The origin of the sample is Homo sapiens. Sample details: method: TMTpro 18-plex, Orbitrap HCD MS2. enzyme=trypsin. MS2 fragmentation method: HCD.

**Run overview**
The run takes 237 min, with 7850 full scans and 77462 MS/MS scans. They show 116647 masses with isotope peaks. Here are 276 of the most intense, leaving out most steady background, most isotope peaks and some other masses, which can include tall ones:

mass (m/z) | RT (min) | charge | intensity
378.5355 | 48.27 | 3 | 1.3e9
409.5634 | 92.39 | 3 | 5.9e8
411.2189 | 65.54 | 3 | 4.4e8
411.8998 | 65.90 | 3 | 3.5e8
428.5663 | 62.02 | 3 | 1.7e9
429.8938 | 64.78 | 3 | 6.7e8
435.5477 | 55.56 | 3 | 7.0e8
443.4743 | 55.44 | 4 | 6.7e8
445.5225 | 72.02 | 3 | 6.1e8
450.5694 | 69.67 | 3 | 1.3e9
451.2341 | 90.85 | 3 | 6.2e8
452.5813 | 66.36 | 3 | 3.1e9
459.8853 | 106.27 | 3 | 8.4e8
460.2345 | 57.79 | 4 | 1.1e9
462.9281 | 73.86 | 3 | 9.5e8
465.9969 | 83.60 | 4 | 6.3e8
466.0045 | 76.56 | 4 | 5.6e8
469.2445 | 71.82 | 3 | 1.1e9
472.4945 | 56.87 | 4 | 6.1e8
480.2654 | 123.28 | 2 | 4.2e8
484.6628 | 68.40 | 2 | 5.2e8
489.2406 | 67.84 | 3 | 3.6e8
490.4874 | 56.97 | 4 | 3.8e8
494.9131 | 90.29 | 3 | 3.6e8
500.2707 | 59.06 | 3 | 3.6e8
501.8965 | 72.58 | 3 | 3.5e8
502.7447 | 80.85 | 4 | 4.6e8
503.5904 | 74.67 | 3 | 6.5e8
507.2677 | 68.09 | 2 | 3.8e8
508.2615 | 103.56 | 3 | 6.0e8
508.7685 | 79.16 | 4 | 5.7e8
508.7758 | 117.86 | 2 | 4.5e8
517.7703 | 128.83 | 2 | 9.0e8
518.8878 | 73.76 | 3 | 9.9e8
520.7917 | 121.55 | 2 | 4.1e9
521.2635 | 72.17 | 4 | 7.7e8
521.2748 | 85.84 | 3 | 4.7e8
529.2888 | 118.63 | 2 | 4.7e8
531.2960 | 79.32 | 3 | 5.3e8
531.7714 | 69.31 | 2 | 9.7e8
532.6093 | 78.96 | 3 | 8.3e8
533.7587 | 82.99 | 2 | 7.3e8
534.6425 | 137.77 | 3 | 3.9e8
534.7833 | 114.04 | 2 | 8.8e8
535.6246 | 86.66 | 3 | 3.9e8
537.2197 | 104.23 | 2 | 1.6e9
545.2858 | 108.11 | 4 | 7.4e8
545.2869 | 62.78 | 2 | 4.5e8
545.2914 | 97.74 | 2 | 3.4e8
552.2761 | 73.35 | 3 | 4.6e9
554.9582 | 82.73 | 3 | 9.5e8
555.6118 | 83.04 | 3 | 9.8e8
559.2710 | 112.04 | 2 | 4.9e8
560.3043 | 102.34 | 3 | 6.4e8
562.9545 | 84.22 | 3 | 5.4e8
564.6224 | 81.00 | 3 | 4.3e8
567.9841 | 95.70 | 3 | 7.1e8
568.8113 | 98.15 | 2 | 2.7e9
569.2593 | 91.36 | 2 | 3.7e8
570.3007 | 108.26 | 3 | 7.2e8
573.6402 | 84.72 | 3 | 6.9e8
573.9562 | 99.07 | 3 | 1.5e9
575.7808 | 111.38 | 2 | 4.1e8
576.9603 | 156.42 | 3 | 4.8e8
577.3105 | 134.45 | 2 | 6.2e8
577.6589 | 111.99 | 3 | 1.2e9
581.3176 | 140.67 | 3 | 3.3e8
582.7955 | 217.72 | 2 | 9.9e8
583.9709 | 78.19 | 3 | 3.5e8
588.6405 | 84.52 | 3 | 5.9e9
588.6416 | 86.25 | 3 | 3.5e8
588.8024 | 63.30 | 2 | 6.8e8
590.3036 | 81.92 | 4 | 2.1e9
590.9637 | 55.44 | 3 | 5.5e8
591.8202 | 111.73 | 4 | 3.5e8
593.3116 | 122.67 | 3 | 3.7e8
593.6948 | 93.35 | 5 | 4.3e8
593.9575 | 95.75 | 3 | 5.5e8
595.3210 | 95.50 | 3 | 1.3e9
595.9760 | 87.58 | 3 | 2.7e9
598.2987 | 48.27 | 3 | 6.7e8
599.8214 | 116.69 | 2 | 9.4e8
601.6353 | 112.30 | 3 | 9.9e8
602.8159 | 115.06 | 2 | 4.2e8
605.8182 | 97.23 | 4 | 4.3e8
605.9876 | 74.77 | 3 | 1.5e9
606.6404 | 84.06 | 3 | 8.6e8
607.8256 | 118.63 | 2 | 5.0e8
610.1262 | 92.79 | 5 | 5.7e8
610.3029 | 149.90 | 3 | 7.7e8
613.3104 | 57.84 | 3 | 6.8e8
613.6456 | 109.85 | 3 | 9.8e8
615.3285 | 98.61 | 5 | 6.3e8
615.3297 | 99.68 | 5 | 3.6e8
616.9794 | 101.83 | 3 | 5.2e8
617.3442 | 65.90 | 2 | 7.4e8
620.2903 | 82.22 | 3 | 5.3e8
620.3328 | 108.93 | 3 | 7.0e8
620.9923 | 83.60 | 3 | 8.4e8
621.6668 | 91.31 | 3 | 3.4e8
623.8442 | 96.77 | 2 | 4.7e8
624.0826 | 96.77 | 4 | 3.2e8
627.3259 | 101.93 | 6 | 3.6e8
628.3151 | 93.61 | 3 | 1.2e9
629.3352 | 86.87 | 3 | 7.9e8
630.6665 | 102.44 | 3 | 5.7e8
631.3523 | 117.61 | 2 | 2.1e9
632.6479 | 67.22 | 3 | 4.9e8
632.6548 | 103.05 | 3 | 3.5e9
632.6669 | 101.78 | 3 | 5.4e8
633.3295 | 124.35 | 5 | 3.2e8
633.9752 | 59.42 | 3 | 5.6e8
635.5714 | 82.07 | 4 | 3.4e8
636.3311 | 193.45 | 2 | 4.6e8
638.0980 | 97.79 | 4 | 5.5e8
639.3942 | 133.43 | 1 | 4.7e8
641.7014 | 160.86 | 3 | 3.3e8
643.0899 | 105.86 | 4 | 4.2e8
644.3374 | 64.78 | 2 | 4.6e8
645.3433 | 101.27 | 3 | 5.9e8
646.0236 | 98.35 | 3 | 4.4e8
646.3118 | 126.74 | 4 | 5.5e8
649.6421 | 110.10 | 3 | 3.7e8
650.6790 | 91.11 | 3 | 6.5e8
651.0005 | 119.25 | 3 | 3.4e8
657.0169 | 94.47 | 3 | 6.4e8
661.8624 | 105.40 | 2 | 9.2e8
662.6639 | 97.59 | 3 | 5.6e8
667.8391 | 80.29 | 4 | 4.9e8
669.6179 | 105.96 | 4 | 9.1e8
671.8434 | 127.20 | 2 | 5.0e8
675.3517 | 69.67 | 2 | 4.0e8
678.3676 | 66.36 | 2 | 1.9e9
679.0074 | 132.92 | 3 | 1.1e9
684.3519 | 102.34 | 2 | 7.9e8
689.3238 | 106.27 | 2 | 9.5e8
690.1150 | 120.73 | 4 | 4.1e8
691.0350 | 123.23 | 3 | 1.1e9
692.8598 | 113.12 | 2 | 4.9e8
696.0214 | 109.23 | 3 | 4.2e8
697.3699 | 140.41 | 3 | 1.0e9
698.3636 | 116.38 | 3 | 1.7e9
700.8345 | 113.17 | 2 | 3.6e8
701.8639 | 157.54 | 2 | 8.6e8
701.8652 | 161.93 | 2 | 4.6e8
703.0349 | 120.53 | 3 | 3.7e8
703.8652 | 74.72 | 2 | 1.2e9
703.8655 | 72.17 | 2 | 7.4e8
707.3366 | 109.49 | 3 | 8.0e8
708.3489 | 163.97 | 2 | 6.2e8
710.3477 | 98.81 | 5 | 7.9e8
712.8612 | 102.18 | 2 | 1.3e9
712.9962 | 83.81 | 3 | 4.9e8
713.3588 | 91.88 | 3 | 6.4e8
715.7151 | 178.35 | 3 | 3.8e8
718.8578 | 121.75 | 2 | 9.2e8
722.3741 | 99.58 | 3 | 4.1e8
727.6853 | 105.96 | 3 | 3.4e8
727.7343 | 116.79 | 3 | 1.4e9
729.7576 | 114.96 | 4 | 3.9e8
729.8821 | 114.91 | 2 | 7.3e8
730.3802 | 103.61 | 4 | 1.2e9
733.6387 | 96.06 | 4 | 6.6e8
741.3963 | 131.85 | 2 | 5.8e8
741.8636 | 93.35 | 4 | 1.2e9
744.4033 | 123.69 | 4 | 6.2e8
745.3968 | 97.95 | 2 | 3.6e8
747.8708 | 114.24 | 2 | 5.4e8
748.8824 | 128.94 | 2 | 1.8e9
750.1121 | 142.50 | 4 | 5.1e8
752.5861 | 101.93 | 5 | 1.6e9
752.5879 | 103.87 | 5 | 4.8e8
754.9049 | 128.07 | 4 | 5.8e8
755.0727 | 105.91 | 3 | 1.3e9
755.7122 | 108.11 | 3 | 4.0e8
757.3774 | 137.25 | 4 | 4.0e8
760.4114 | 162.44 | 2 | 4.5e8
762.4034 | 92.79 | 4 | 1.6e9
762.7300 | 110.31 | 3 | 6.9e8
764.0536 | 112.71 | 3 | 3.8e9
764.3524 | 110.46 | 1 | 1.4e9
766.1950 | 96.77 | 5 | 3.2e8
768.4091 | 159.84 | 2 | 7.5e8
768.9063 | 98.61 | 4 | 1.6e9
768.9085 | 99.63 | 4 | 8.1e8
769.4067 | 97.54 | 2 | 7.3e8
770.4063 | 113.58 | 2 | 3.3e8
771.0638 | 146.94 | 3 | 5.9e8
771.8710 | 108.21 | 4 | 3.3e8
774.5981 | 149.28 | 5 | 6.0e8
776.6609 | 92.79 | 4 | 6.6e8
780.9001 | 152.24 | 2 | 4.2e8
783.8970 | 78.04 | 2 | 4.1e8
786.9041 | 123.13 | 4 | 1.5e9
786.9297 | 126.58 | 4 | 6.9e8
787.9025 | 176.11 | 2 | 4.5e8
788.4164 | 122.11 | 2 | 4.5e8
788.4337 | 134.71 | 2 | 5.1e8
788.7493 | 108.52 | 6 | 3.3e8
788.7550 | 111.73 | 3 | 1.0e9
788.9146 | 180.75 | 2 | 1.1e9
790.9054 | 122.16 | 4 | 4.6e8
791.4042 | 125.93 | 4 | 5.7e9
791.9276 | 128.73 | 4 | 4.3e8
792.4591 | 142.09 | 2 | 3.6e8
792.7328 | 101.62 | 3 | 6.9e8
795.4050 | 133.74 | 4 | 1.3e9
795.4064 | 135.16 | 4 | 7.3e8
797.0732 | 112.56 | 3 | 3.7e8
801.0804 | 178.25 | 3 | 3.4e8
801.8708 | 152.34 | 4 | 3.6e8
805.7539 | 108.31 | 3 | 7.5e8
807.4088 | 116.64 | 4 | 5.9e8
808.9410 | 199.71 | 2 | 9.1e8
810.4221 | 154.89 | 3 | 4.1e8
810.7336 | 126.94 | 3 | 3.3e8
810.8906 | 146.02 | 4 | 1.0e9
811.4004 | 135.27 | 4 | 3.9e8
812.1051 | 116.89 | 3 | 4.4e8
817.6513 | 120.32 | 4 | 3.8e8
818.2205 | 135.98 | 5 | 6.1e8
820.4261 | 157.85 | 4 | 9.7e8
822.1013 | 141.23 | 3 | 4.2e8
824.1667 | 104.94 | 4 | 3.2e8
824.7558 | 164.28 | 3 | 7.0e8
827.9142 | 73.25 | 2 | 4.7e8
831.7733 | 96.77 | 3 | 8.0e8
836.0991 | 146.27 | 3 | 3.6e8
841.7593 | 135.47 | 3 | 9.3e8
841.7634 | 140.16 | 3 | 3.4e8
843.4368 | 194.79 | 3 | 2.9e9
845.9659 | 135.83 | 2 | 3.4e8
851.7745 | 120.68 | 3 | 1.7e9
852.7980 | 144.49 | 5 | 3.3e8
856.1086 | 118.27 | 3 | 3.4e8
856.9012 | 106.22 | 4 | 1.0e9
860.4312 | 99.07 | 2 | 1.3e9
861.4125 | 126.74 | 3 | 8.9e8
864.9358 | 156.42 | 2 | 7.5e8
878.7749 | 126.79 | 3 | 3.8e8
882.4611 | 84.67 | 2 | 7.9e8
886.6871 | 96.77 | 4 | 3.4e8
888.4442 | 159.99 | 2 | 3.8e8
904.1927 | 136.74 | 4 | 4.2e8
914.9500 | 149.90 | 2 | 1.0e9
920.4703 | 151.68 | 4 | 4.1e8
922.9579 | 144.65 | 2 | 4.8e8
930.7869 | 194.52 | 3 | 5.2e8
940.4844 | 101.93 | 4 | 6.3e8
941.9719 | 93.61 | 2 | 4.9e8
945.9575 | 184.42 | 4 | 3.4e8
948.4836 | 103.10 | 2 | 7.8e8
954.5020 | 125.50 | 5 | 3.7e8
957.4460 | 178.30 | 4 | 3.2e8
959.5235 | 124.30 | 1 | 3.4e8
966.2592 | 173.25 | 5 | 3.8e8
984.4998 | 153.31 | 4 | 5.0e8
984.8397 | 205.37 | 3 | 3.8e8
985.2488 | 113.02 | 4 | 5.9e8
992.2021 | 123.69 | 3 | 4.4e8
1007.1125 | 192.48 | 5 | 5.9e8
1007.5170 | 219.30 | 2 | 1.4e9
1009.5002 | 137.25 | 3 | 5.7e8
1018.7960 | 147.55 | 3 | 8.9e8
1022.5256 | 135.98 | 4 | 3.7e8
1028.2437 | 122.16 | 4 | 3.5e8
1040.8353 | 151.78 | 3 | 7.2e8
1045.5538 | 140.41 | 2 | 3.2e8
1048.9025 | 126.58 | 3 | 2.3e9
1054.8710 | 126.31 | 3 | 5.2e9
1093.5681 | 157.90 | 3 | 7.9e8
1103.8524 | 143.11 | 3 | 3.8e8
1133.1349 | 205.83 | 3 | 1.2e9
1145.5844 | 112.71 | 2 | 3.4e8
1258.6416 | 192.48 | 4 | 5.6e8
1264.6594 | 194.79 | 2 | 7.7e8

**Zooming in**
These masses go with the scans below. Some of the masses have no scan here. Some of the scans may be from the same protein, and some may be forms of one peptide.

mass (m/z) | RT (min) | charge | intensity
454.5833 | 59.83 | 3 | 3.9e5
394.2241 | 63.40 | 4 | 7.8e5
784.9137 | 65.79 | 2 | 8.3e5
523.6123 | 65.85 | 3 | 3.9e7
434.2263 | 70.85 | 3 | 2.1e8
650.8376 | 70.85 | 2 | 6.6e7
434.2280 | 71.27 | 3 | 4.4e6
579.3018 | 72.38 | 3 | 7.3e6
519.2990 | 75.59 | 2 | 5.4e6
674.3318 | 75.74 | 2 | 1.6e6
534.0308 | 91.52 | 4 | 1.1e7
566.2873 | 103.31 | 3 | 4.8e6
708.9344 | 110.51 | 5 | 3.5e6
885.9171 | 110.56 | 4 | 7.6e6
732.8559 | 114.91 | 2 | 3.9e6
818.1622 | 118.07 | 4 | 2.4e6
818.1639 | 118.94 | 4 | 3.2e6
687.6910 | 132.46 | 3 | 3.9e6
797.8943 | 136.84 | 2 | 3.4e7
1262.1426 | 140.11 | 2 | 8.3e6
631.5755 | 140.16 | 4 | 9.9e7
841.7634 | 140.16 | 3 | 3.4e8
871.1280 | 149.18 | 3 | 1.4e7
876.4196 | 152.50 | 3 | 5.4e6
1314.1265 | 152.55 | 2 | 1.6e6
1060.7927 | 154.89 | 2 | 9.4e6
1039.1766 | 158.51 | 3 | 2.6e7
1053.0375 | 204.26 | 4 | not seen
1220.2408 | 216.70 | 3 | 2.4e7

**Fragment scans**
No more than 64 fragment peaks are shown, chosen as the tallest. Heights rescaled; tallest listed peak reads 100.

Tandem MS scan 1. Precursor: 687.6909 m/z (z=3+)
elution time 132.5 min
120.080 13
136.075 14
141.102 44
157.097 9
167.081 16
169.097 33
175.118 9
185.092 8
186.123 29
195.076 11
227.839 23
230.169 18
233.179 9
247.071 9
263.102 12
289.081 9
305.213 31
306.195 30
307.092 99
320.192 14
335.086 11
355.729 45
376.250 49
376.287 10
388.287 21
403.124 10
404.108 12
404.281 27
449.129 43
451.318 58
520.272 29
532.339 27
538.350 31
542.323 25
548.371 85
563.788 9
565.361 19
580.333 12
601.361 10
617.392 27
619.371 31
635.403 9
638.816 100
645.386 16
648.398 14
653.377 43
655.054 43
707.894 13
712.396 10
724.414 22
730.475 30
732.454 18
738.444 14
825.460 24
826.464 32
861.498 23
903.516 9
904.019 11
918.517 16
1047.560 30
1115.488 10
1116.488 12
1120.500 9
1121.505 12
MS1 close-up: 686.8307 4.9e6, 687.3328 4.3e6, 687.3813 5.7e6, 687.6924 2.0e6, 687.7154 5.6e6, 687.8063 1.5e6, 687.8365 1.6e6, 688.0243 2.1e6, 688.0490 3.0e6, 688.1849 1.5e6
Best hit: (+304.21)-APS(+79.97)PVVSPTEM(+15.99)NK(+304.21) (prob. 90%)
Assigned peaks:
- 305.213: cleaved tag
- 376.250: b1
- 451.318: y1
- 520.272: y6 2+
- 542.323: b3-H3PO4
- 563.788: y7 2+
- 565.361: y2
- 648.398: y3-CH4SO
- 712.396: y3
- 738.444: b5-H3PO4

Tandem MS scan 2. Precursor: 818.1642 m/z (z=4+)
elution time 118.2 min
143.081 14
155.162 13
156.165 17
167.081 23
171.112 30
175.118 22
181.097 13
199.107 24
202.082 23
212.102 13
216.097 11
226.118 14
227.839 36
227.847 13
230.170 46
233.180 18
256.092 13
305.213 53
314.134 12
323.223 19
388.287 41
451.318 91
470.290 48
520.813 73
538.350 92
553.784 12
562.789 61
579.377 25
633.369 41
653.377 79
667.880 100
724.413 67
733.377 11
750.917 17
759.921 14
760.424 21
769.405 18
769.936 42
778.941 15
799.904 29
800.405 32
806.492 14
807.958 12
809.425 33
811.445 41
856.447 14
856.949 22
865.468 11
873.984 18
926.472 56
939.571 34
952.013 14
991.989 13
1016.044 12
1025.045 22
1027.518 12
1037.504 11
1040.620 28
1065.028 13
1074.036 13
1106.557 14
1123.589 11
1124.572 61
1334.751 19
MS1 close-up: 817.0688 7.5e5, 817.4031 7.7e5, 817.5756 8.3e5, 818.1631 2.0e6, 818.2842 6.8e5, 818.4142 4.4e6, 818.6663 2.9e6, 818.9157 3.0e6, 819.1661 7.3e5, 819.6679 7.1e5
Best hit: (+304.21)-K(+304.21)SDTPQS(+79.97)PSLNSSQPTN(+0.98)SADSK(+304.21) (prob. 90%)
Assigned peaks:
- 171.112: int. TP-CO
- 181.097: int. TP-H2O
- 199.107: int. TP
- 202.082: int. NS
- 216.097: int. SQ
- 226.118: int. PQ
- 305.213: cleaved tag
- 314.134: int. DTP
- 451.318: y1
- 470.290: b3 2+
- 520.813: b4 2+
- 538.350: y2
- 553.784: y8-H2O 2+
- 562.789: y8 2+
- 633.369: b6 2+
- 653.377: y3
- 667.880: b7-H3PO4 2+
- 724.413: y4
- 759.921: b9-H3PO4 2+
- 760.424: b9-H3PO4 2+ isotope
- 799.904: b9-H2O 2+
- 800.405: b9-H2O 2+ isotope
- 811.445: y5
- 856.447: b10-H2O 2+
- 856.949: b10-H2O 2+ isotope
- 926.472: y6
- 939.571: b3
- 1027.518: y7
- 1040.620: b4
- 1065.028: b14-NH3 2+
- 1106.557: y8-H2O
- 1123.589: b16-H3PO4 2+
- 1124.572: y8
- 1334.751: b7-H3PO4

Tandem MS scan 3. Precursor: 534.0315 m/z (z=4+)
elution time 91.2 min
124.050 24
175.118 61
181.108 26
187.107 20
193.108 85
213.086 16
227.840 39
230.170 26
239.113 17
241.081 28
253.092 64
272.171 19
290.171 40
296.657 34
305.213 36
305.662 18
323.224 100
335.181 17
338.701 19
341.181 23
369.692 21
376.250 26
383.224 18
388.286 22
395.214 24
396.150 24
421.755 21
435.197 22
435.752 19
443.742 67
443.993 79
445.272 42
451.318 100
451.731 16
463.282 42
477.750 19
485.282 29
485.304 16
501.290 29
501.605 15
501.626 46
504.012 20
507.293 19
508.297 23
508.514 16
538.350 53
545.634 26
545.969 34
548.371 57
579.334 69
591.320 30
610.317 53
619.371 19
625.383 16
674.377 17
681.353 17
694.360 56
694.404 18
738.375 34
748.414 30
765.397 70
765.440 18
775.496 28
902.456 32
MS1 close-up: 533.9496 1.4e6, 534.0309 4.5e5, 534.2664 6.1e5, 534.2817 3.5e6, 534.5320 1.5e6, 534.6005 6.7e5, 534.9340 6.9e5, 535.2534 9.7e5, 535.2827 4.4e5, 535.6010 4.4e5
Best hit: unknown

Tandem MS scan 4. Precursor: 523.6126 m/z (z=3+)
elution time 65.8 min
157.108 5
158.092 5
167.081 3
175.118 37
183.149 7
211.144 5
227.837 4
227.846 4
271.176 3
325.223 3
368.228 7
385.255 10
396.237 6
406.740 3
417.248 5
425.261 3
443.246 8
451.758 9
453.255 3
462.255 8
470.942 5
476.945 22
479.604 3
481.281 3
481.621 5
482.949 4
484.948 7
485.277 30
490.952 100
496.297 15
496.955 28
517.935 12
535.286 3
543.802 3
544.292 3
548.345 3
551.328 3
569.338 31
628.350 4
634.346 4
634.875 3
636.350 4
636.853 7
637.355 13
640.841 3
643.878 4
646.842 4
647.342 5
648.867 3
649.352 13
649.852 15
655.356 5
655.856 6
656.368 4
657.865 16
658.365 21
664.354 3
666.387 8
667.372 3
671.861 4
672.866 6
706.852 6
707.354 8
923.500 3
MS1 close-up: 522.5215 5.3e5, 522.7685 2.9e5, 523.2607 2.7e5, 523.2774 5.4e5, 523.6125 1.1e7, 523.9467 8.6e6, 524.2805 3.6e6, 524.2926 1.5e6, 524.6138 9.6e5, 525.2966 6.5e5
Best hit: (+304.21)-SRERS(+79.97)PSPLR (prob. 98%)
Assigned peaks:
- 157.108: y1-H2O
- 158.092: y1-NH3
- 175.118: y1
- 183.149: int. PL-CO
- 211.144: int. PL
- 271.176: y2-NH3
- 368.228: y3-NH3
- 385.255: y3
- 417.248: b4 2+
- 451.758: b5-H3PO4 2+
- 462.255: y8-H3PO4 2+
- 490.952: prec-H3PO4 3+
- 517.935: prec-NH3 3+
- 543.802: b7-H3PO4 2+
- 548.345: b2
- 551.328: y5-H2O
- 569.338: y5
- 648.867: b9-H3PO4 2+
- 923.500: y8-H3PO4

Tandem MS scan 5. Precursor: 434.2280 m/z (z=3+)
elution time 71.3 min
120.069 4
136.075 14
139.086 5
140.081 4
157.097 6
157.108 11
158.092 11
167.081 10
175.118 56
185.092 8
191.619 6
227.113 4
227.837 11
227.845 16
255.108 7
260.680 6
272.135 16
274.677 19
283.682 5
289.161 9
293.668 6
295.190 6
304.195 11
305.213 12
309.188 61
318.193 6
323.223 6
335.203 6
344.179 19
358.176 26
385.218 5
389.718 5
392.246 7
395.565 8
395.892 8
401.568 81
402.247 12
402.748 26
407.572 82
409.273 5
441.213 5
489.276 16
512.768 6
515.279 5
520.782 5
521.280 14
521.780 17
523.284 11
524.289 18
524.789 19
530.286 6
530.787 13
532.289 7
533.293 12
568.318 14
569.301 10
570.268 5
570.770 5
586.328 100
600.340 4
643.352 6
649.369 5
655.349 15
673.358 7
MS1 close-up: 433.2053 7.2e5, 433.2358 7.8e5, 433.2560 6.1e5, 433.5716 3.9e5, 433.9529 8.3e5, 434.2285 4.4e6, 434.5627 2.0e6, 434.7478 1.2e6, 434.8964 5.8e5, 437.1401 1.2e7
Best hit: (+304.21)-SRS(+79.97)PSLNR (prob. 99%)
Assigned peaks:
- 157.097: int. PS-CO
- 157.108: y1-H2O
- 158.092: y1-NH3
- 167.081: int. PS-H2O
- 175.118: y1
- 185.092: int. PS
- 272.135: y2-NH3
- 274.677: b2 2+
- 289.161: y2
- 293.668: y5 2+
- 305.213: cleaved tag
- 309.188: b3-H3PO4 2+
- 358.176: b3 2+
- 385.218: y3-NH3
- 392.246: b1
- 401.568: prec-H3PO4 3+
- 402.247: y3
- 441.213: b5-H2O 2+
- 489.276: y4
- 568.318: y5-H2O
- 569.301: y5-NH3
- 586.328: y5
- 655.349: y6-H3PO4

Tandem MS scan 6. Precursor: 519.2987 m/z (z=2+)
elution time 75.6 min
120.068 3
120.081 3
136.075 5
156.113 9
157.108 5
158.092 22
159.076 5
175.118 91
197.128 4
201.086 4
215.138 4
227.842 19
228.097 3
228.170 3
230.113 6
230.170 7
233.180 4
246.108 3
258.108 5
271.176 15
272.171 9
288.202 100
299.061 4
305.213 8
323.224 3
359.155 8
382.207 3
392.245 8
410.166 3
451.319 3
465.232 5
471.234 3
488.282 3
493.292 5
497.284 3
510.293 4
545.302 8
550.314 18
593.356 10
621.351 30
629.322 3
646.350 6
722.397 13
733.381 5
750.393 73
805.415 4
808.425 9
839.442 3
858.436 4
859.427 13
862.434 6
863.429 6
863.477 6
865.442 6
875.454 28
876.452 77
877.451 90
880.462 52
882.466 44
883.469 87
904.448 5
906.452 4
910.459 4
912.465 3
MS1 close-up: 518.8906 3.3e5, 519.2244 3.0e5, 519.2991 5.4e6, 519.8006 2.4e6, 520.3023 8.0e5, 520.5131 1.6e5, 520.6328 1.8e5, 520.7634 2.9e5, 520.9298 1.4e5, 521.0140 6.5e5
Best hit: (+304.21)-SGTAELR (prob. 50%) or (+304.21)-STGAELR (prob. 5%)
The peaks leave doubt about the order of one residue pair.
Assigned peaks for the leading candidate:
- 157.108: y1-H2O
- 158.092: y1-NH3
- 175.118: y1
- 230.113: int. GTA
- 271.176: y2-NH3
- 288.202: y2
- 305.213: cleaved tag
- 359.155: int. GTAE
- 392.245: b1
- 488.282: y4
- 510.293: prec-H2O 2+
- 550.314: b3
- 593.356: a4
- 621.351: b4
- 629.322: y6-NH3
- 646.350: y6
- 722.397: a5
- 750.393: b5
- 863.477: b6

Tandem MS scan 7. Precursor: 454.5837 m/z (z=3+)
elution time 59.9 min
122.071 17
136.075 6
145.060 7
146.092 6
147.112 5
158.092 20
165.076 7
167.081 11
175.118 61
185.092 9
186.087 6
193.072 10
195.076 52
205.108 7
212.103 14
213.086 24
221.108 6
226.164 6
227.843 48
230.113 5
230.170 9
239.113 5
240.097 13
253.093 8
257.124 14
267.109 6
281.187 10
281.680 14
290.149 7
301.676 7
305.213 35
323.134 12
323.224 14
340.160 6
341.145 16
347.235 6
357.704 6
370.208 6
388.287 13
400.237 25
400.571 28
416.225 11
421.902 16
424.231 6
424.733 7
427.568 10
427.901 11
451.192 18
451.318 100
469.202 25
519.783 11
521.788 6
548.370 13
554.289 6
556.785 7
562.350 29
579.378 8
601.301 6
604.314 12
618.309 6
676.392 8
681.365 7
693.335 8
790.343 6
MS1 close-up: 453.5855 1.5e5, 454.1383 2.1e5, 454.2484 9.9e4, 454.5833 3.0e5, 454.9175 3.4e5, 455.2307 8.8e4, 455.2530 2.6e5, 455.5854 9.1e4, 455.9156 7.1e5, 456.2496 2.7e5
Best hit: not identified

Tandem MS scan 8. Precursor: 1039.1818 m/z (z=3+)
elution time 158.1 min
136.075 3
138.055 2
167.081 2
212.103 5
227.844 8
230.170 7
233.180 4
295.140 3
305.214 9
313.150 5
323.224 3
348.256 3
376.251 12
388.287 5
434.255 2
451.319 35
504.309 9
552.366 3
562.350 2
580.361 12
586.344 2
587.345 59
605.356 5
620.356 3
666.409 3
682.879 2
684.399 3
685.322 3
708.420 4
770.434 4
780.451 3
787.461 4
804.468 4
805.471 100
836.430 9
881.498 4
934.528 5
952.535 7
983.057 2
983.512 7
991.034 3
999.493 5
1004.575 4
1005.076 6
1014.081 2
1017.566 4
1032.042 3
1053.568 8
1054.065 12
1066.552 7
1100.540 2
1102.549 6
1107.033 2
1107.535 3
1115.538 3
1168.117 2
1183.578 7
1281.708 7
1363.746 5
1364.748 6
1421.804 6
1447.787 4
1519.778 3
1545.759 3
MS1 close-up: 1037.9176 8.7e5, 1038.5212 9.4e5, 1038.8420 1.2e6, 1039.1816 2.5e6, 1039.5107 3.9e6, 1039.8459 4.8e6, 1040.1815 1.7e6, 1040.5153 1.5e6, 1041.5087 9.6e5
Best hit: (+304.21)-ESVTDYTT(+79.97)PSSSLPNTVATNNTK(+304.21) (prob. 60%) or (+304.21)-ESVTDYTTPSSS(+79.97)LPNTVATNNTK(+304.21) (prob. 15%) or (+304.21)-ESVTDYTTPSS(+79.97)SLPNTVATNNTK(+304.21) (prob. 10%) or (+304.21)-ESVTDYTTPS(+79.97)SSLPNTVATNNTK(+304.21) (prob. 10%)
These differ only in where the modification sits.
Assigned peaks for the leading candidate:
- 136.075: imm Y
- 305.214: cleaved tag
- 434.255: b1
- 451.319: y1
- 552.366: y2
- 620.356: b3
- 666.409: y3
- 780.451: y4
- 836.430: b5
- 881.498: y5
- 934.528: y6-H2O
- 952.535: y6
- 999.493: b6
- 1100.540: b7
- 1183.578: b8-H3PO4
- 1363.746: y10
- 1364.748: y10 isotope

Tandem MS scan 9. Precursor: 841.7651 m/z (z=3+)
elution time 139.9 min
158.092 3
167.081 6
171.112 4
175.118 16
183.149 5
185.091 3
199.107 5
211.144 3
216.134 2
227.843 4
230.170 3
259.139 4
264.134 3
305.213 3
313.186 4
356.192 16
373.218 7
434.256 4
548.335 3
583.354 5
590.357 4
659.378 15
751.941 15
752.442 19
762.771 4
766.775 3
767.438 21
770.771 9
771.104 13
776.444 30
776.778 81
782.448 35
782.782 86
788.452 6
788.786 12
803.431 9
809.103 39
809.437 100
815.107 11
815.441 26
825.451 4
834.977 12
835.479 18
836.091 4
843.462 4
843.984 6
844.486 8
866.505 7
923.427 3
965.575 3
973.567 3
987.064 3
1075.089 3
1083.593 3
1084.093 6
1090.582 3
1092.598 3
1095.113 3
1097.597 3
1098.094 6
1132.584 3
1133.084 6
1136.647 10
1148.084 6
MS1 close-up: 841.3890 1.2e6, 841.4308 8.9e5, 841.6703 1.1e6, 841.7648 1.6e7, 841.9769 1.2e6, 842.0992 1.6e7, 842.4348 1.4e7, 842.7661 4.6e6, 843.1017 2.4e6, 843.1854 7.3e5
Best hit: (+304.21)-ERS(+79.97)PS(+79.97)PLRGNVVPSPLPTR (prob. 99%)
Assigned peaks:
- 158.092: y1-NH3
- 175.118: y1
- 259.139: y2-NH3
- 305.213: cleaved tag
- 313.186: int. NVV
- 356.192: y3-NH3
- 373.218: y3
- 434.256: b1
- 583.354: y5
- 590.357: b2
- 659.378: b3-H3PO4
- 751.941: y14 2+
- 752.442: y14 2+ isotope
- 767.438: y7
- 809.103: prec-H3PO4 3+
- 809.437: prec-H3PO4 3+ isotope
- 834.977: y16-H3PO4 2+
- 835.479: y16-H3PO4 2+ isotope
- 836.091: prec-NH3 3+
- 866.505: y8
- 923.427: b5-H3PO4
- 965.575: y9
- 1136.647: y11

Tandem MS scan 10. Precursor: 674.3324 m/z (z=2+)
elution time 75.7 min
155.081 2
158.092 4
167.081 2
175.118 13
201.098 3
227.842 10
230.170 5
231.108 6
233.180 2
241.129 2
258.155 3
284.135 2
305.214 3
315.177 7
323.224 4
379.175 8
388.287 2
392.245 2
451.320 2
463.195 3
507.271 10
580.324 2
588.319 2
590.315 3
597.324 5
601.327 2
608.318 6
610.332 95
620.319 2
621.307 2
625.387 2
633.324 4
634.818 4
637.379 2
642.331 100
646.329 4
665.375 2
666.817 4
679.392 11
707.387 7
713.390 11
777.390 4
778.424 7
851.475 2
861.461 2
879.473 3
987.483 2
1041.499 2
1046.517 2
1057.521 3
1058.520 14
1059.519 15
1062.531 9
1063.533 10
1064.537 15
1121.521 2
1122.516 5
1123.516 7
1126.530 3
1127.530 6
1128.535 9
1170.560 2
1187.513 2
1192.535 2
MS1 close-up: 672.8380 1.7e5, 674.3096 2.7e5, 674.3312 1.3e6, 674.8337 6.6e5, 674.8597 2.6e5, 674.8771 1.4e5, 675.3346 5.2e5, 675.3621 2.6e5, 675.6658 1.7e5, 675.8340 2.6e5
Best hit: (+304.21)-SDTVATM(+15.99)M(+15.99)R (prob. 90%)
Assigned peaks:
- 158.092: y1-NH3
- 175.118: y1
- 258.155: y2-CH4SO
- 305.214: cleaved tag
- 392.245: b1
- 507.271: b2
- 580.324: a3
- 608.318: b3
- 642.331: prec-CH4SO 2+
- 679.392: a4
- 707.387: b4
- 777.390: y7-CH4SO
- 778.424: b5
- 851.475: a6
- 861.461: b6-H2O
- 879.473: b6

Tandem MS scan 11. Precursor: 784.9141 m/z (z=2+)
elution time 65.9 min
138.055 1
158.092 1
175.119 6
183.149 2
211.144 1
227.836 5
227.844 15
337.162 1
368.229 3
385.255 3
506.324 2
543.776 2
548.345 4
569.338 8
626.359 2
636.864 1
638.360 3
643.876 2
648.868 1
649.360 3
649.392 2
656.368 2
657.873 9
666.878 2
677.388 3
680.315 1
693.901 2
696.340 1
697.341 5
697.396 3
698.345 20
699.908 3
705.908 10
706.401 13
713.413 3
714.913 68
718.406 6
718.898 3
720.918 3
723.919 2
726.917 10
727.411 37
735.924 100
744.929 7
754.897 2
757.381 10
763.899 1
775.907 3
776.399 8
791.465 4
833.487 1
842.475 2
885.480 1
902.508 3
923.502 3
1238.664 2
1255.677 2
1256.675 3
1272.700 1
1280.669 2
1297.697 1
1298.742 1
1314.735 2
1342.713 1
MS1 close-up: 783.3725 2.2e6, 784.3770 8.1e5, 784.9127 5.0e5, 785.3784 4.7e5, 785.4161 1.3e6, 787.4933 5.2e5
The same neutral mass as scan 4, in a different charge state and at about the same time. The peaks in common include that scan's b2, y1, y3 and y5.
Best hit: (+304.21)-SRERS(+79.97)PSPLR (prob. 98%)
Assigned peaks:
- 158.092: y1-NH3
- 175.119: y1
- 368.229: y3-NH3
- 385.255: y3
- 548.345: b2
- 569.338: y5
- 638.360: y6-H3PO4
- 648.868: b9-H3PO4 2+
- 649.392: a3
- 677.388: b3
- 735.924: prec-H3PO4 2+
- 775.907: prec-H2O 2+
- 776.399: prec-NH3 2+
- 833.487: b4
- 902.508: b5-H3PO4
- 923.502: y8-H3PO4

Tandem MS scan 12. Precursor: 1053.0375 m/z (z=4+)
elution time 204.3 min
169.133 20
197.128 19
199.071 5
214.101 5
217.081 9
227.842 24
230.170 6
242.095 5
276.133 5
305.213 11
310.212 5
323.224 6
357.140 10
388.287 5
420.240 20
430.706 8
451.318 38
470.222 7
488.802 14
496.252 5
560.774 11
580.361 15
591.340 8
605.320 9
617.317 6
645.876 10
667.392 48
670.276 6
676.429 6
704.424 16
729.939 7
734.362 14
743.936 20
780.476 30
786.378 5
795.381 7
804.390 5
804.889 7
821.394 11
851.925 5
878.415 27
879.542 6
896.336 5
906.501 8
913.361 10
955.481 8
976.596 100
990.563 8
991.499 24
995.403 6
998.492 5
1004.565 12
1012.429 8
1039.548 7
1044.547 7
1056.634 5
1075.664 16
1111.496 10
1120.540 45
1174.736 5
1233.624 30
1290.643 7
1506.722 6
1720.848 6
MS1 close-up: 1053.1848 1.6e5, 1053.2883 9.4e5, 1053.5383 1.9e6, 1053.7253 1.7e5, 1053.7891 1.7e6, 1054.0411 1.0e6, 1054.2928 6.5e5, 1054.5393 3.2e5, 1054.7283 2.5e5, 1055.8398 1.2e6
Best hit: (+304.21)-NGQESGLEIGTDTIQFGAPASNGNENEVVPVLSEK(+304.21) (prob. 60%)
Assigned peaks:
- 276.133: int. FGA
- 305.213: cleaved tag
- 310.212: int. PVL
- 451.318: y1
- 488.802: y6 2+
- 580.361: y2
- 667.392: y3
- 780.476: y4
- 879.542: y5
- 976.596: y6
- 1075.664: y7
- 1174.736: y8

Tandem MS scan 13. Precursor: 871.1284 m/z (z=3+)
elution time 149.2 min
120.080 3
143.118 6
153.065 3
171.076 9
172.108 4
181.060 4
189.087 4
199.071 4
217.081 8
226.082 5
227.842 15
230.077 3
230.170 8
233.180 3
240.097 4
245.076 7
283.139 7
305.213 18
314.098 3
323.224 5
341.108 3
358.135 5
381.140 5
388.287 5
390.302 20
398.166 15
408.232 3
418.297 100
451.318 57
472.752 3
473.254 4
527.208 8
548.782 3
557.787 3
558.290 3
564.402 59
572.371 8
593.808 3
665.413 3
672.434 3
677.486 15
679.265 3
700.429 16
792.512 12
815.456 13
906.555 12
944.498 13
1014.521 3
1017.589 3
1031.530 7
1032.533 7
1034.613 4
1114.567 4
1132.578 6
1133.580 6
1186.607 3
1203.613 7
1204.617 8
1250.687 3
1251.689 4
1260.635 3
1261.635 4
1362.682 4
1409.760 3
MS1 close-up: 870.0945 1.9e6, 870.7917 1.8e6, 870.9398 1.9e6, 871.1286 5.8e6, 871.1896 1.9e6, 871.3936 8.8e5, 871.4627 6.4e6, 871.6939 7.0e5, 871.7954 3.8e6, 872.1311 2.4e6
Best hit: (+304.21)-LPGQDESTAGTSEQNDILK(+304.21) (prob. 99%)
Assigned peaks:
- 171.076: int. ST-H2O
- 189.087: int. ST
- 199.071: int. ES-H2O
- 217.081: int. ES
- 230.077: int. ND
- 245.076: int. DE
- 283.139: int. PGQ
- 305.213: cleaved tag
- 358.135: int. QND
- 390.302: a1
- 398.166: int. PGQD
- 418.297: b1
- 451.318: y1
- 527.208: int. PGQDE
- 564.402: y2
- 572.371: b3
- 672.434: a4
- 677.486: y3
- 700.429: b4
- 792.512: y4
- 815.456: b5
- 906.555: y5
- 944.498: b6
- 1017.589: y6-NH3
- 1031.530: b7
- 1032.533: b7 isotope
- 1034.613: y6
- 1114.567: b8-H2O
- 1132.578: b8
- 1133.580: b8 isotope
- 1203.613: b9
- 1204.617: b9 isotope
- 1250.687: y8
- 1251.689: y8 isotope
- 1260.635: b10
- 1261.635: b10 isotope

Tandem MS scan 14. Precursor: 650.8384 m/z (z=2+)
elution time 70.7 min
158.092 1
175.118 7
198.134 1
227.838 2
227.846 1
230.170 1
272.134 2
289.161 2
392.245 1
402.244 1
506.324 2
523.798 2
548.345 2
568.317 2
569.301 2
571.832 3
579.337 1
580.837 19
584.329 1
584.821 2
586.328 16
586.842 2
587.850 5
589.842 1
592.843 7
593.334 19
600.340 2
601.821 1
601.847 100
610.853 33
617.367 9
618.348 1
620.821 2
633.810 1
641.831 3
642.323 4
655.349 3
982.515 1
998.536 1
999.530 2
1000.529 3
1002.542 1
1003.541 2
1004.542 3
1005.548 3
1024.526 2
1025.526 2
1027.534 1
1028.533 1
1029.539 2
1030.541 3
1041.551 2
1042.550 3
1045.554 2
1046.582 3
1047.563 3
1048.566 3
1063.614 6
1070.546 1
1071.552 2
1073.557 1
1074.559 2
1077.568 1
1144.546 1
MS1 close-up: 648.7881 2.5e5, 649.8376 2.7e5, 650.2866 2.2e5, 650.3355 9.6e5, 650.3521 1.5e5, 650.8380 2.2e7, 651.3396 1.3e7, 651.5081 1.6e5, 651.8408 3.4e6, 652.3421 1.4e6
The same neutral mass as scan 5, in a different charge state. The peaks in common include scan 5's b1, y1, y2, y3 and y5.
Best hit: (+304.21)-SRS(+79.97)PSLNR (prob. 99%)
Assigned peaks:
- 158.092: y1-NH3
- 175.118: y1
- 272.134: y2-NH3
- 289.161: y2
- 392.245: b1
- 402.244: y3
- 548.345: b2
- 568.317: y5-H2O
- 569.301: y5-NH3
- 586.328: y5
- 601.847: prec-H3PO4 2+
- 617.367: b3-H3PO4
- 641.831: prec-H2O 2+
- 642.323: prec-NH3 2+
- 655.349: y6-H3PO4

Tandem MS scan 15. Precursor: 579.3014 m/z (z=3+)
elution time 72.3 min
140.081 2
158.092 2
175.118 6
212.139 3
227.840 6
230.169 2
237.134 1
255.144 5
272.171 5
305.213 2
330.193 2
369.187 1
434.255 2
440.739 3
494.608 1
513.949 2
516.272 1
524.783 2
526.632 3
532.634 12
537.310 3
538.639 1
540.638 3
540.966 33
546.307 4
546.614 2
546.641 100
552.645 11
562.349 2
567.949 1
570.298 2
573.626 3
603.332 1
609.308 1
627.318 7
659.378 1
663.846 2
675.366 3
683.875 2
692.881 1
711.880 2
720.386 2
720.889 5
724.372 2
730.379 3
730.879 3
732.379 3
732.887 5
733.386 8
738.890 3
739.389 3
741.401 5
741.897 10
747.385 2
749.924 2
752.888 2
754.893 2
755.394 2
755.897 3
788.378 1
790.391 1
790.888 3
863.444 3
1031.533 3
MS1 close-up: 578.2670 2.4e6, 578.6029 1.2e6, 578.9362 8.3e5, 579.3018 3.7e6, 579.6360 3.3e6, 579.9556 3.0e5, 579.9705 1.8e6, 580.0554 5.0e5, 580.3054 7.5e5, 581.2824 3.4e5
Best hit: (+304.21)-ERS(+79.97)VPRGPSNPR (prob. 99%)
Assigned peaks:
- 158.092: y1-NH3
- 175.118: y1
- 255.144: y2-NH3
- 272.171: y2
- 305.213: cleaved tag
- 330.193: b3-H3PO4 2+
- 369.187: y3-NH3
- 434.255: b1
- 440.739: y8 2+
- 524.783: y10-H3PO4 2+
- 546.641: prec-H3PO4 3+
- 570.298: y5
- 573.626: prec-NH3 3+
- 609.308: y6-H2O
- 627.318: y6
- 659.378: b3-H3PO4
- 683.875: b10-H3PO4 2+
- 863.444: y8-NH3

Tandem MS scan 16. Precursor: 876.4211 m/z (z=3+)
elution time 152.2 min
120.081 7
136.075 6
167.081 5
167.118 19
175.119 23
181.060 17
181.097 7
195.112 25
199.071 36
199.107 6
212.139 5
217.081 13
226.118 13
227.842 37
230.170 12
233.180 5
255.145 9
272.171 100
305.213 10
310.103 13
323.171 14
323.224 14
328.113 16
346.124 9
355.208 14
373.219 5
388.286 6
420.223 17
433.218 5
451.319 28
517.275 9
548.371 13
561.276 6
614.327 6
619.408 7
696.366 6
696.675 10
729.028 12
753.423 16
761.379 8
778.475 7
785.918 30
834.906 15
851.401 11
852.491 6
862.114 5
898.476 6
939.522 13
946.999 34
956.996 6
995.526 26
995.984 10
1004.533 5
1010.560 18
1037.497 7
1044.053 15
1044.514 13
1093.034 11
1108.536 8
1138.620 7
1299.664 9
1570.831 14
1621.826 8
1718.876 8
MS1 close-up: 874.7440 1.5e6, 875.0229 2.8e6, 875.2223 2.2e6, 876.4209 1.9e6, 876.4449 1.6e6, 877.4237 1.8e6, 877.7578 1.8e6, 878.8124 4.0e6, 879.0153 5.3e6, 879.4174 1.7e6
Best hit: (+42.01)-SSEPPPPPQPPTHQASVGLLDT(+79.97)PR (prob. 99%)
Assigned peaks:
- 167.118: int. PP-CO
- 175.119: y1
- 181.097: int. PT-H2O
- 195.112: int. PP
- 199.071: b2-H2O
- 199.107: int. PT
- 217.081: b2
- 226.118: int. PQ
- 255.145: y2-NH3
- 272.171: y2
- 323.171: int. PPQ
- 328.113: b3-H2O
- 346.124: b3
- 355.208: y3-H3PO4
- 420.223: int. PPPQ
- 433.218: int. PPTH
- 517.275: int. PPPPQ
- 561.276: int. PPTHQ
- 614.327: int. PPPPPQ
- 753.423: y7-H3PO4
- 761.379: y21 3+
- 785.918: y15-H3PO4 2+
- 834.906: y15 2+
- 851.401: y7
- 852.491: y8-H3PO4
- 898.476: y17-H3PO4 2+
- 939.522: y9-H3PO4
- 946.999: y18-H3PO4 2+
- 995.526: y19-H3PO4 2+
- 995.984: y18 2+
- 1010.560: y10-H3PO4
- 1037.497: y9
- 1044.053: y20-H3PO4 2+
- 1044.514: y19 2+
- 1093.034: y20 2+
- 1108.536: y10
- 1138.620: y11-H3PO4
- 1570.831: y15-H3PO4

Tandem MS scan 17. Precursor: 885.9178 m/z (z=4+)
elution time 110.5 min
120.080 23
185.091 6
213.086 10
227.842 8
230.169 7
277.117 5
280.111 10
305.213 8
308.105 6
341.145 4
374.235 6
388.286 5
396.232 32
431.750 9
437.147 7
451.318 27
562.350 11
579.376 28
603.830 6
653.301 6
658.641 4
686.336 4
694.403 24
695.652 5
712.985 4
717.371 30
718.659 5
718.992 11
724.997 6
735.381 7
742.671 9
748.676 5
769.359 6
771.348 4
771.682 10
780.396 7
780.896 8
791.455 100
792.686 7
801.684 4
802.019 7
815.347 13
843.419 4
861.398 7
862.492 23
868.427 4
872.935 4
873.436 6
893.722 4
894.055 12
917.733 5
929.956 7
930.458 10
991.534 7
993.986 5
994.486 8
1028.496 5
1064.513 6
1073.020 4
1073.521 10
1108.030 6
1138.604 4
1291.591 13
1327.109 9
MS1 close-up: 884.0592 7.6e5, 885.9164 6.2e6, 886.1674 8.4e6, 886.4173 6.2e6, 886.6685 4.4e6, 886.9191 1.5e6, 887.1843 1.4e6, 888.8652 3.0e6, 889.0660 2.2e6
Best hit: (+304.21)-S(+79.97)VEDVRPHHTDANNQSAC(+57.02)FEAPDQK(+304.21) (prob. 99%)
Assigned peaks:
- 120.080: imm F
- 185.091: int. PD-CO
- 213.086: int. PD
- 277.117: int. FE
- 280.111: int. C(+57.02)F-CO
- 305.213: cleaved tag
- 308.105: int. C(+57.02)F
- 341.145: int. PDQ
- 396.232: y4 2+
- 431.750: y5 2+
- 437.147: int. C(+57.02)FE
- 451.318: y1
- 562.350: y2-NH3
- 579.376: y2
- 603.830: b8-H3PO4 2+
- 694.403: y3
- 695.652: b15 3+
- 717.371: b4-H3PO4
- 780.396: b11-H3PO4 2+
- 780.896: b11-H3PO4 2+ isotope
- 791.455: y4
- 801.684: b18 3+
- 802.019: b18 3+ isotope
- 815.347: b4
- 862.492: y5
- 872.935: b13-H3PO4 2+
- 873.436: b13-H3PO4 2+ isotope
- 893.722: b20 3+
- 894.055: b20 3+ isotope
- 929.956: b14-H3PO4 2+
- 930.458: b14-H3PO4 2+ isotope
- 991.534: y6
- 993.986: b15-H3PO4 2+
- 994.486: b15-H3PO4 2+ isotope
- 1073.020: b17-H3PO4 2+
- 1073.521: b17-H3PO4 2+ isotope
- 1138.604: y7

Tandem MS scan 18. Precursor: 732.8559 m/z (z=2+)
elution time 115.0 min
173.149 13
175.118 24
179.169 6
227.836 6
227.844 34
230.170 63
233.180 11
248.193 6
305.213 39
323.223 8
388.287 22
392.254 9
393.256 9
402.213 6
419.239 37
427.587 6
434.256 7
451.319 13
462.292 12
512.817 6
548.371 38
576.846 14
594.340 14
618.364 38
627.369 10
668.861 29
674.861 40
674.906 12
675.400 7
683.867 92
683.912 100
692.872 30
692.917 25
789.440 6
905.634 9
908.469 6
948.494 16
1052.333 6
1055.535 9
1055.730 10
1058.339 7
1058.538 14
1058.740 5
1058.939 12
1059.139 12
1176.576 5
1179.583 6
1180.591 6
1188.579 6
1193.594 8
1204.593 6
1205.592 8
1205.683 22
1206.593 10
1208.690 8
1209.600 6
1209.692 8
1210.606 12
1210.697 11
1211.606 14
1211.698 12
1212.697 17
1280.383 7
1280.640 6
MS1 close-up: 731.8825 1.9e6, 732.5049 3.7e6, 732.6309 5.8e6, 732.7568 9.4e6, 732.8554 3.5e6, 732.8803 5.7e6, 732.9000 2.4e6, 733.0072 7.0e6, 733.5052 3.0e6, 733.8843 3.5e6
Best hit: (+304.21)-STTPTSS(+79.97)PFR (prob. 70%) or (+304.21)-STTPTS(+79.97)SPFR (prob. 10%) or (+304.21)-STTPT(+79.97)SSPFR (prob. 10%)
These differ only in where the modification sits.
Assigned peaks for the leading candidate:
- 175.118: y1
- 305.213: cleaved tag
- 392.254: b1
- 402.213: y3-NH3
- 419.239: y3
- 594.340: b3
- 683.867: prec-H3PO4 2+
- 948.494: b7-H3PO4

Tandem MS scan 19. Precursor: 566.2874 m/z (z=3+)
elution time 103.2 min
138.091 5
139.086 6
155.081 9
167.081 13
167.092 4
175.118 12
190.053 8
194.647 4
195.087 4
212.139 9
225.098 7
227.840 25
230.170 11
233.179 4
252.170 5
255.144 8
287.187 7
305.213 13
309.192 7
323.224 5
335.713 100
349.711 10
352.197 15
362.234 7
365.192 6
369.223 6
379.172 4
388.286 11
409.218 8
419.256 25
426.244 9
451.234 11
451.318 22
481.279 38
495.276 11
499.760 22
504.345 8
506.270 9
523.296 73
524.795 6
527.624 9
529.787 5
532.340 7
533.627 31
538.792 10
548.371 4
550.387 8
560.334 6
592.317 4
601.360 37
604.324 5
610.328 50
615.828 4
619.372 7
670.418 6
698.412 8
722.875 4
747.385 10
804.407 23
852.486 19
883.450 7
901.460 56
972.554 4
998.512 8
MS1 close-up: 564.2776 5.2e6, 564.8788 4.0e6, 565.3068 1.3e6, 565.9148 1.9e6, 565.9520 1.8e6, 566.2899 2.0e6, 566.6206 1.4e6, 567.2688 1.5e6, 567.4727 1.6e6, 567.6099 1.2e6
Best hit: (+304.21)-GGLS(+79.97)PPGHSPGPPR (prob. 99%)
Assigned peaks:
- 155.081: int. PG
- 167.092: int. GH-CO
- 175.118: y1
- 195.087: int. GH
- 225.098: int. HS
- 255.144: y2-NH3
- 305.213: cleaved tag
- 352.197: y3-NH3
- 362.234: b1
- 365.192: y7-H2O 2+
- 369.223: y3
- 379.172: int. PGHS
- 409.218: y4-NH3
- 419.256: b2
- 426.244: y4
- 451.234: y9 2+
- 495.276: b8-H3PO4 2+
- 499.760: y10 2+
- 504.345: a3
- 506.270: y5-NH3
- 523.296: y5
- 532.340: b3
- 533.627: prec-H3PO4 3+
- 538.792: b9-H3PO4 2+
- 592.317: y6-H2O
- 601.360: b4-H3PO4
- 610.328: y6
- 615.828: b11-H3PO4 2+
- 698.412: b5-H3PO4
- 747.385: y7
- 804.407: y8
- 852.486: b7-H3PO4
- 883.450: y9-H2O
- 901.460: y9
- 998.512: y10

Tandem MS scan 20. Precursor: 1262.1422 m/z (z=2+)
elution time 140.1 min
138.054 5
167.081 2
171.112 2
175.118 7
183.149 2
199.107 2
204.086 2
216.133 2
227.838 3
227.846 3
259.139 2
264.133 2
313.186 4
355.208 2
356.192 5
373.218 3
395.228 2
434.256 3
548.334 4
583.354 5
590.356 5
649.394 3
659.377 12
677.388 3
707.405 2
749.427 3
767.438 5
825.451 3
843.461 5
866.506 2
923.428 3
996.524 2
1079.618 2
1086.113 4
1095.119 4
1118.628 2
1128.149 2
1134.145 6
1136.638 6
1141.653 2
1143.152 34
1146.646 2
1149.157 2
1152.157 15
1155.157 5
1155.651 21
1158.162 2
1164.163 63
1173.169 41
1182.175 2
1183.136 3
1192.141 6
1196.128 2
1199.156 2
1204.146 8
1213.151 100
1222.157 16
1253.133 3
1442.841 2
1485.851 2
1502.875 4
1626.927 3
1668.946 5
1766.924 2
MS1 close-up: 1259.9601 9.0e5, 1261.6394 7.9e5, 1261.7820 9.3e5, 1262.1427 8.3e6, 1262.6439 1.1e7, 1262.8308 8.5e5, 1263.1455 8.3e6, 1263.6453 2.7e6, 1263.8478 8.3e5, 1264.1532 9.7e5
The same neutral mass as scan 9, at another charge and at about the same time. Shared peaks include that scan's b1, b2, y1, y3, y5, y7, y8 and y11.
Best hit: (+304.21)-ERS(+79.97)PS(+79.97)PLRGNVVPSPLPTR (prob. 99%)
Assigned peaks:
- 175.118: y1
- 259.139: y2-NH3
- 313.186: int. NVV
- 355.208: y3-H2O
- 356.192: y3-NH3
- 373.218: y3
- 395.228: int. PSPL
- 434.256: b1
- 583.354: y5
- 590.356: b2
- 659.377: b3-H3PO4
- 749.427: y7-H2O
- 767.438: y7
- 866.506: y8
- 923.428: b5-H3PO4
- 996.524: y18-H3PO4 2+
- 1079.618: y10
- 1118.628: y11-H2O
- 1136.638: y11
- 1213.151: prec-H3PO4 2+
- 1253.133: prec-H2O 2+
- 1485.851: y14-NH3
- 1502.875: y14
- 1668.946: y16-H3PO4
- 1766.924: y16

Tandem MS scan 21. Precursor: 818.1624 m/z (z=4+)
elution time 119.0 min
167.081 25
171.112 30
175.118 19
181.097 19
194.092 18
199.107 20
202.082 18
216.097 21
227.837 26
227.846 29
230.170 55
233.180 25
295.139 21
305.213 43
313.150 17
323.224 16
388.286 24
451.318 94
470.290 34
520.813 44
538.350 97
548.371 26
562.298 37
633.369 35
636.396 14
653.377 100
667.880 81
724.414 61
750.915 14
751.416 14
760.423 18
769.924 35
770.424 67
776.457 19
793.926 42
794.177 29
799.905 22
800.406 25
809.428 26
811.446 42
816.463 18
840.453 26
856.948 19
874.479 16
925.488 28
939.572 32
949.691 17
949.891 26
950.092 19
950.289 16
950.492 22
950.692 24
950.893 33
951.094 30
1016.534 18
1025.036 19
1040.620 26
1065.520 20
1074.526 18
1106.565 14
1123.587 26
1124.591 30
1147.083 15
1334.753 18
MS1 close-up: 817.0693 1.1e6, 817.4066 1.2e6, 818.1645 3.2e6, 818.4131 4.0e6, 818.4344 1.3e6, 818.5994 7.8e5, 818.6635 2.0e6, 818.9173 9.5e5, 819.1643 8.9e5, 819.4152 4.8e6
Same precursor as scan 2. A modification may sit on another residue here, which would move the fragments between the two sites. The peaks in common include that scan's b4, b4 2+, b6 2+, y1, y2, y3, y4 and y5.
Best hit: (+304.21)-K(+304.21)SDTPQS(+79.97)PSLN(+0.98)SSQPTNSADSK(+304.21) (prob. 70%) or (+304.21)-K(+304.21)SDTPQS(+79.97)PSLNSSQ(+0.98)PTNSADSK(+304.21) (prob. 15%)
Assigned peaks for the leading candidate:
- 171.112: int. TP-CO
- 181.097: int. TP-H2O
- 199.107: int. TP
- 202.082: int. NS
- 216.097: int. SQ
- 295.139: int. SQP-H2O
- 305.213: cleaved tag
- 313.150: int. SQP
- 451.318: y1
- 470.290: b3 2+
- 520.813: b4 2+
- 538.350: y2
- 562.298: y8 2+
- 633.369: b6 2+
- 653.377: y3
- 667.880: b7-H3PO4 2+
- 724.414: y4
- 799.905: b9-H2O 2+
- 800.406: b9-H2O 2+ isotope
- 811.446: y5
- 816.463: b10-H3PO4 2+
- 925.488: y6
- 939.572: b3
- 1025.036: b14-H3PO4 2+
- 1040.620: b4
- 1065.520: b14-NH3 2+
- 1106.565: y8-NH3
- 1123.587: y8
- 1124.591: y8 isotope
- 1334.753: b7-H3PO4

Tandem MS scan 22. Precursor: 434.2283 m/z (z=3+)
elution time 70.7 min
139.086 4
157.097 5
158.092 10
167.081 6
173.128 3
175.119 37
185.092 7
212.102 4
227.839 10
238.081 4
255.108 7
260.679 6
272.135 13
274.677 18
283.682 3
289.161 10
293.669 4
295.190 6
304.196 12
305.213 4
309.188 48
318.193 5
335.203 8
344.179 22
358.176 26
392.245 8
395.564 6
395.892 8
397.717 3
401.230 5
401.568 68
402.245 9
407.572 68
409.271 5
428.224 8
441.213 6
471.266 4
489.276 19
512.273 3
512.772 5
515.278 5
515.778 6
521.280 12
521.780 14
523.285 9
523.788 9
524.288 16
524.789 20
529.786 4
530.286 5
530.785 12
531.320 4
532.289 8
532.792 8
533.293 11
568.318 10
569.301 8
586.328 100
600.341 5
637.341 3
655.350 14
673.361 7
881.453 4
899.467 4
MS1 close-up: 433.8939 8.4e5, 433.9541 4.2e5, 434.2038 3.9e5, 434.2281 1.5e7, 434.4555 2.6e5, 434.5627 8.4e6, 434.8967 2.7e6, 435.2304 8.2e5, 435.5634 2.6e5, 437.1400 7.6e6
Same neutral mass as scan 14, at another charge and at about the same time. The peaks in common include that scan's b1, y1, y2, y3 and y5.
Best hit: (+304.21)-SRS(+79.97)PSLNR (prob. 99%)
Assigned peaks:
- 157.097: int. PS-CO
- 158.092: y1-NH3
- 167.081: int. PS-H2O
- 175.119: y1
- 185.092: int. PS
- 272.135: y2-NH3
- 274.677: b2 2+
- 289.161: y2
- 293.669: y5 2+
- 305.213: cleaved tag
- 309.188: b3-H3PO4 2+
- 358.176: b3 2+
- 392.245: b1
- 401.230: b5-H3PO4 2+
- 401.568: prec-H3PO4 3+
- 402.245: y3
- 428.224: prec-H2O 3+
- 441.213: b5-H2O 2+
- 471.266: y4-H2O
- 489.276: y4
- 531.320: b2-NH3
- 568.318: y5-H2O
- 569.301: y5-NH3
- 586.328: y5
- 655.350: y6-H3PO4

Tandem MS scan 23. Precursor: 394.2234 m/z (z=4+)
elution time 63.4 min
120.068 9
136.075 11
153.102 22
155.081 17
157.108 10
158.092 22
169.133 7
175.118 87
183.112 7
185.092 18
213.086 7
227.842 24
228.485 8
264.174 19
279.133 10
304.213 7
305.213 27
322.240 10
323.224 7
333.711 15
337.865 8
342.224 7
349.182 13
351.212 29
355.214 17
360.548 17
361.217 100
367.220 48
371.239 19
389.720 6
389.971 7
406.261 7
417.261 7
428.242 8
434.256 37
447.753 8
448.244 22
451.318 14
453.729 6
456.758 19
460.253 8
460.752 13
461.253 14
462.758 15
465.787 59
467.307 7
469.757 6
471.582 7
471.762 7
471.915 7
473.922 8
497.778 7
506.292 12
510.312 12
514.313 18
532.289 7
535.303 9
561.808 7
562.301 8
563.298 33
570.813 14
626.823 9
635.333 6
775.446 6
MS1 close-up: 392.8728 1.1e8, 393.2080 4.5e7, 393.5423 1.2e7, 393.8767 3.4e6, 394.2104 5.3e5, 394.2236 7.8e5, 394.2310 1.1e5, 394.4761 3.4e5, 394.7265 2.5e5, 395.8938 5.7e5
Best hit: (+304.21)-EEVNDRPVRR (prob. 85%)
Assigned peaks:
- 157.108: y1-H2O
- 158.092: y1-NH3
- 175.118: y1
- 228.485: y5 3+
- 264.174: y4 2+
- 305.213: cleaved tag
- 333.711: y5-NH3 2+
- 337.865: y8 3+
- 342.224: y5 2+
- 389.720: prec-H2O 4+
- 389.971: prec-H2O 4+ isotope
- 406.261: a1
- 434.256: b1
- 447.753: y7-H2O 2+
- 448.244: y7-NH3 2+
- 456.758: y7 2+
- 497.778: y8-NH3 2+
- 506.292: y8 2+
- 510.312: y4-NH3
- 535.303: a2
- 561.808: y9-H2O 2+
- 562.301: y9-NH3 2+
- 563.298: b2
- 570.813: y9 2+

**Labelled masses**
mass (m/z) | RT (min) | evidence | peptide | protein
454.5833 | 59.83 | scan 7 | unknown | -
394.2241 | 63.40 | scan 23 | (+304.21)-EEVNDRPVRR | -
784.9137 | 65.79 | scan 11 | (+304.21)-SRERS(+79.97)PSPLR | CARHSP1
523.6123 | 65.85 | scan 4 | (+304.21)-SRERS(+79.97)PSPLR | CARHSP1
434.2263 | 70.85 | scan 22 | (+304.21)-SRS(+79.97)PSLNR | SHANK2
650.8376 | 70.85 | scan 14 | (+304.21)-SRS(+79.97)PSLNR | SHANK2
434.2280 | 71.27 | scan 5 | (+304.21)-SRS(+79.97)PSLNR | SHANK2
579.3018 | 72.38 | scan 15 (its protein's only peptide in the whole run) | (+304.21)-ERS(+79.97)VPRGPSNPR | SPECC1 (rests on one peptide)
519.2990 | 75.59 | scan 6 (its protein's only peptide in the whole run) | (+304.21)-SGTAELR (only a guess) | PCDHGC4, if the peptide is right (rests on one peptide)
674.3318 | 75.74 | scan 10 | (+304.21)-SDTVATM(+15.99)M(+15.99)R | SHANK2
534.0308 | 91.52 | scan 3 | unknown | -
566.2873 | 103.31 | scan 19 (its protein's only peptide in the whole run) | (+304.21)-GGLS(+79.97)PPGHSPGPPR | HCN4 (rests on one peptide)
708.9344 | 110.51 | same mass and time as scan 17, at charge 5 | (+304.21)-S(+79.97)VEDVRPHHTDANNQSAC(+57.02)FEAPDQK(+304.21) | PRRC2C
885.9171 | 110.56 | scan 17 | (+304.21)-S(+79.97)VEDVRPHHTDANNQSAC(+57.02)FEAPDQK(+304.21) | PRRC2C
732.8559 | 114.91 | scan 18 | (+304.21)-STTPTSS(+79.97)PFR (site uncertain) | PRRC2C
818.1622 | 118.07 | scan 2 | (+304.21)-K(+304.21)SDTPQS(+79.97)PSLNSSQPTN(+0.98)SADSK(+304.21) | SHANK2
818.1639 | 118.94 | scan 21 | (+304.21)-K(+304.21)SDTPQS(+79.97)PSLN(+0.98)SSQPTNSADSK(+304.21) (uncertain) | SHANK2
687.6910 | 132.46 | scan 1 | (+304.21)-APS(+79.97)PVVSPTEM(+15.99)NK(+304.21) | SHANK2
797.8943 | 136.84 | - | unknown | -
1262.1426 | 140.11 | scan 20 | (+304.21)-ERS(+79.97)PS(+79.97)PLRGNVVPSPLPTR | CARHSP1
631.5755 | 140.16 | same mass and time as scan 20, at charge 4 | (+304.21)-ERS(+79.97)PS(+79.97)PLRGNVVPSPLPTR | CARHSP1
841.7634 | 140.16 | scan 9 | (+304.21)-ERS(+79.97)PS(+79.97)PLRGNVVPSPLPTR | CARHSP1
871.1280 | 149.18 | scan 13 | (+304.21)-LPGQDESTAGTSEQNDILK(+304.21) | PRRC2C
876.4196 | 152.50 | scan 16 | (+42.01)-SSEPPPPPQPPTHQASVGLLDT(+79.97)PR | CARHSP1
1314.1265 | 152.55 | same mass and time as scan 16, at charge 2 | (+42.01)-SSEPPPPPQPPTHQASVGLLDT(+79.97)PR | CARHSP1
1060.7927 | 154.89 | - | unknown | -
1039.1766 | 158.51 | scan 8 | (+304.21)-ESVTDYTT(+79.97)PSSSLPNTVATNNTK(+304.21) (site uncertain) | PRRC2C
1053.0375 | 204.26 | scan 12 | (+304.21)-NGQESGLEIGTDTIQFGAPASNGNENEVVPVLSEK(+304.21) (uncertain) | PRRC2C, if the peptide is right
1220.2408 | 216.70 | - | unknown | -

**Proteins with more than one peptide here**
- Scans 1, 2, 5, 10, 14, 21 and 22: 4 peptides of SH3 and multiple ankyrin repeat domains protein 2 (SHANK2, Q9UPX8). These scans cover residues 473-480, 938-946, 1442-1463 and 1707-1719 of its 1849 residues.
- Scans 4, 9, 11, 16 and 20: 3 peptides of Calcium-regulated heat-stable protein 1 (CARHSP1, Q9Y2V2). These scans cover residues 2-46 of its 147 residues.
- Scans 8, 13, 17 and 18: 4 peptides of Protein PRRC2C (PRRC2C, Q9Y520). These scans cover residues 197-215, 878-902, 2185-2207 and 2680-2689 of its 2896 residues. Scan 12 may belong here too.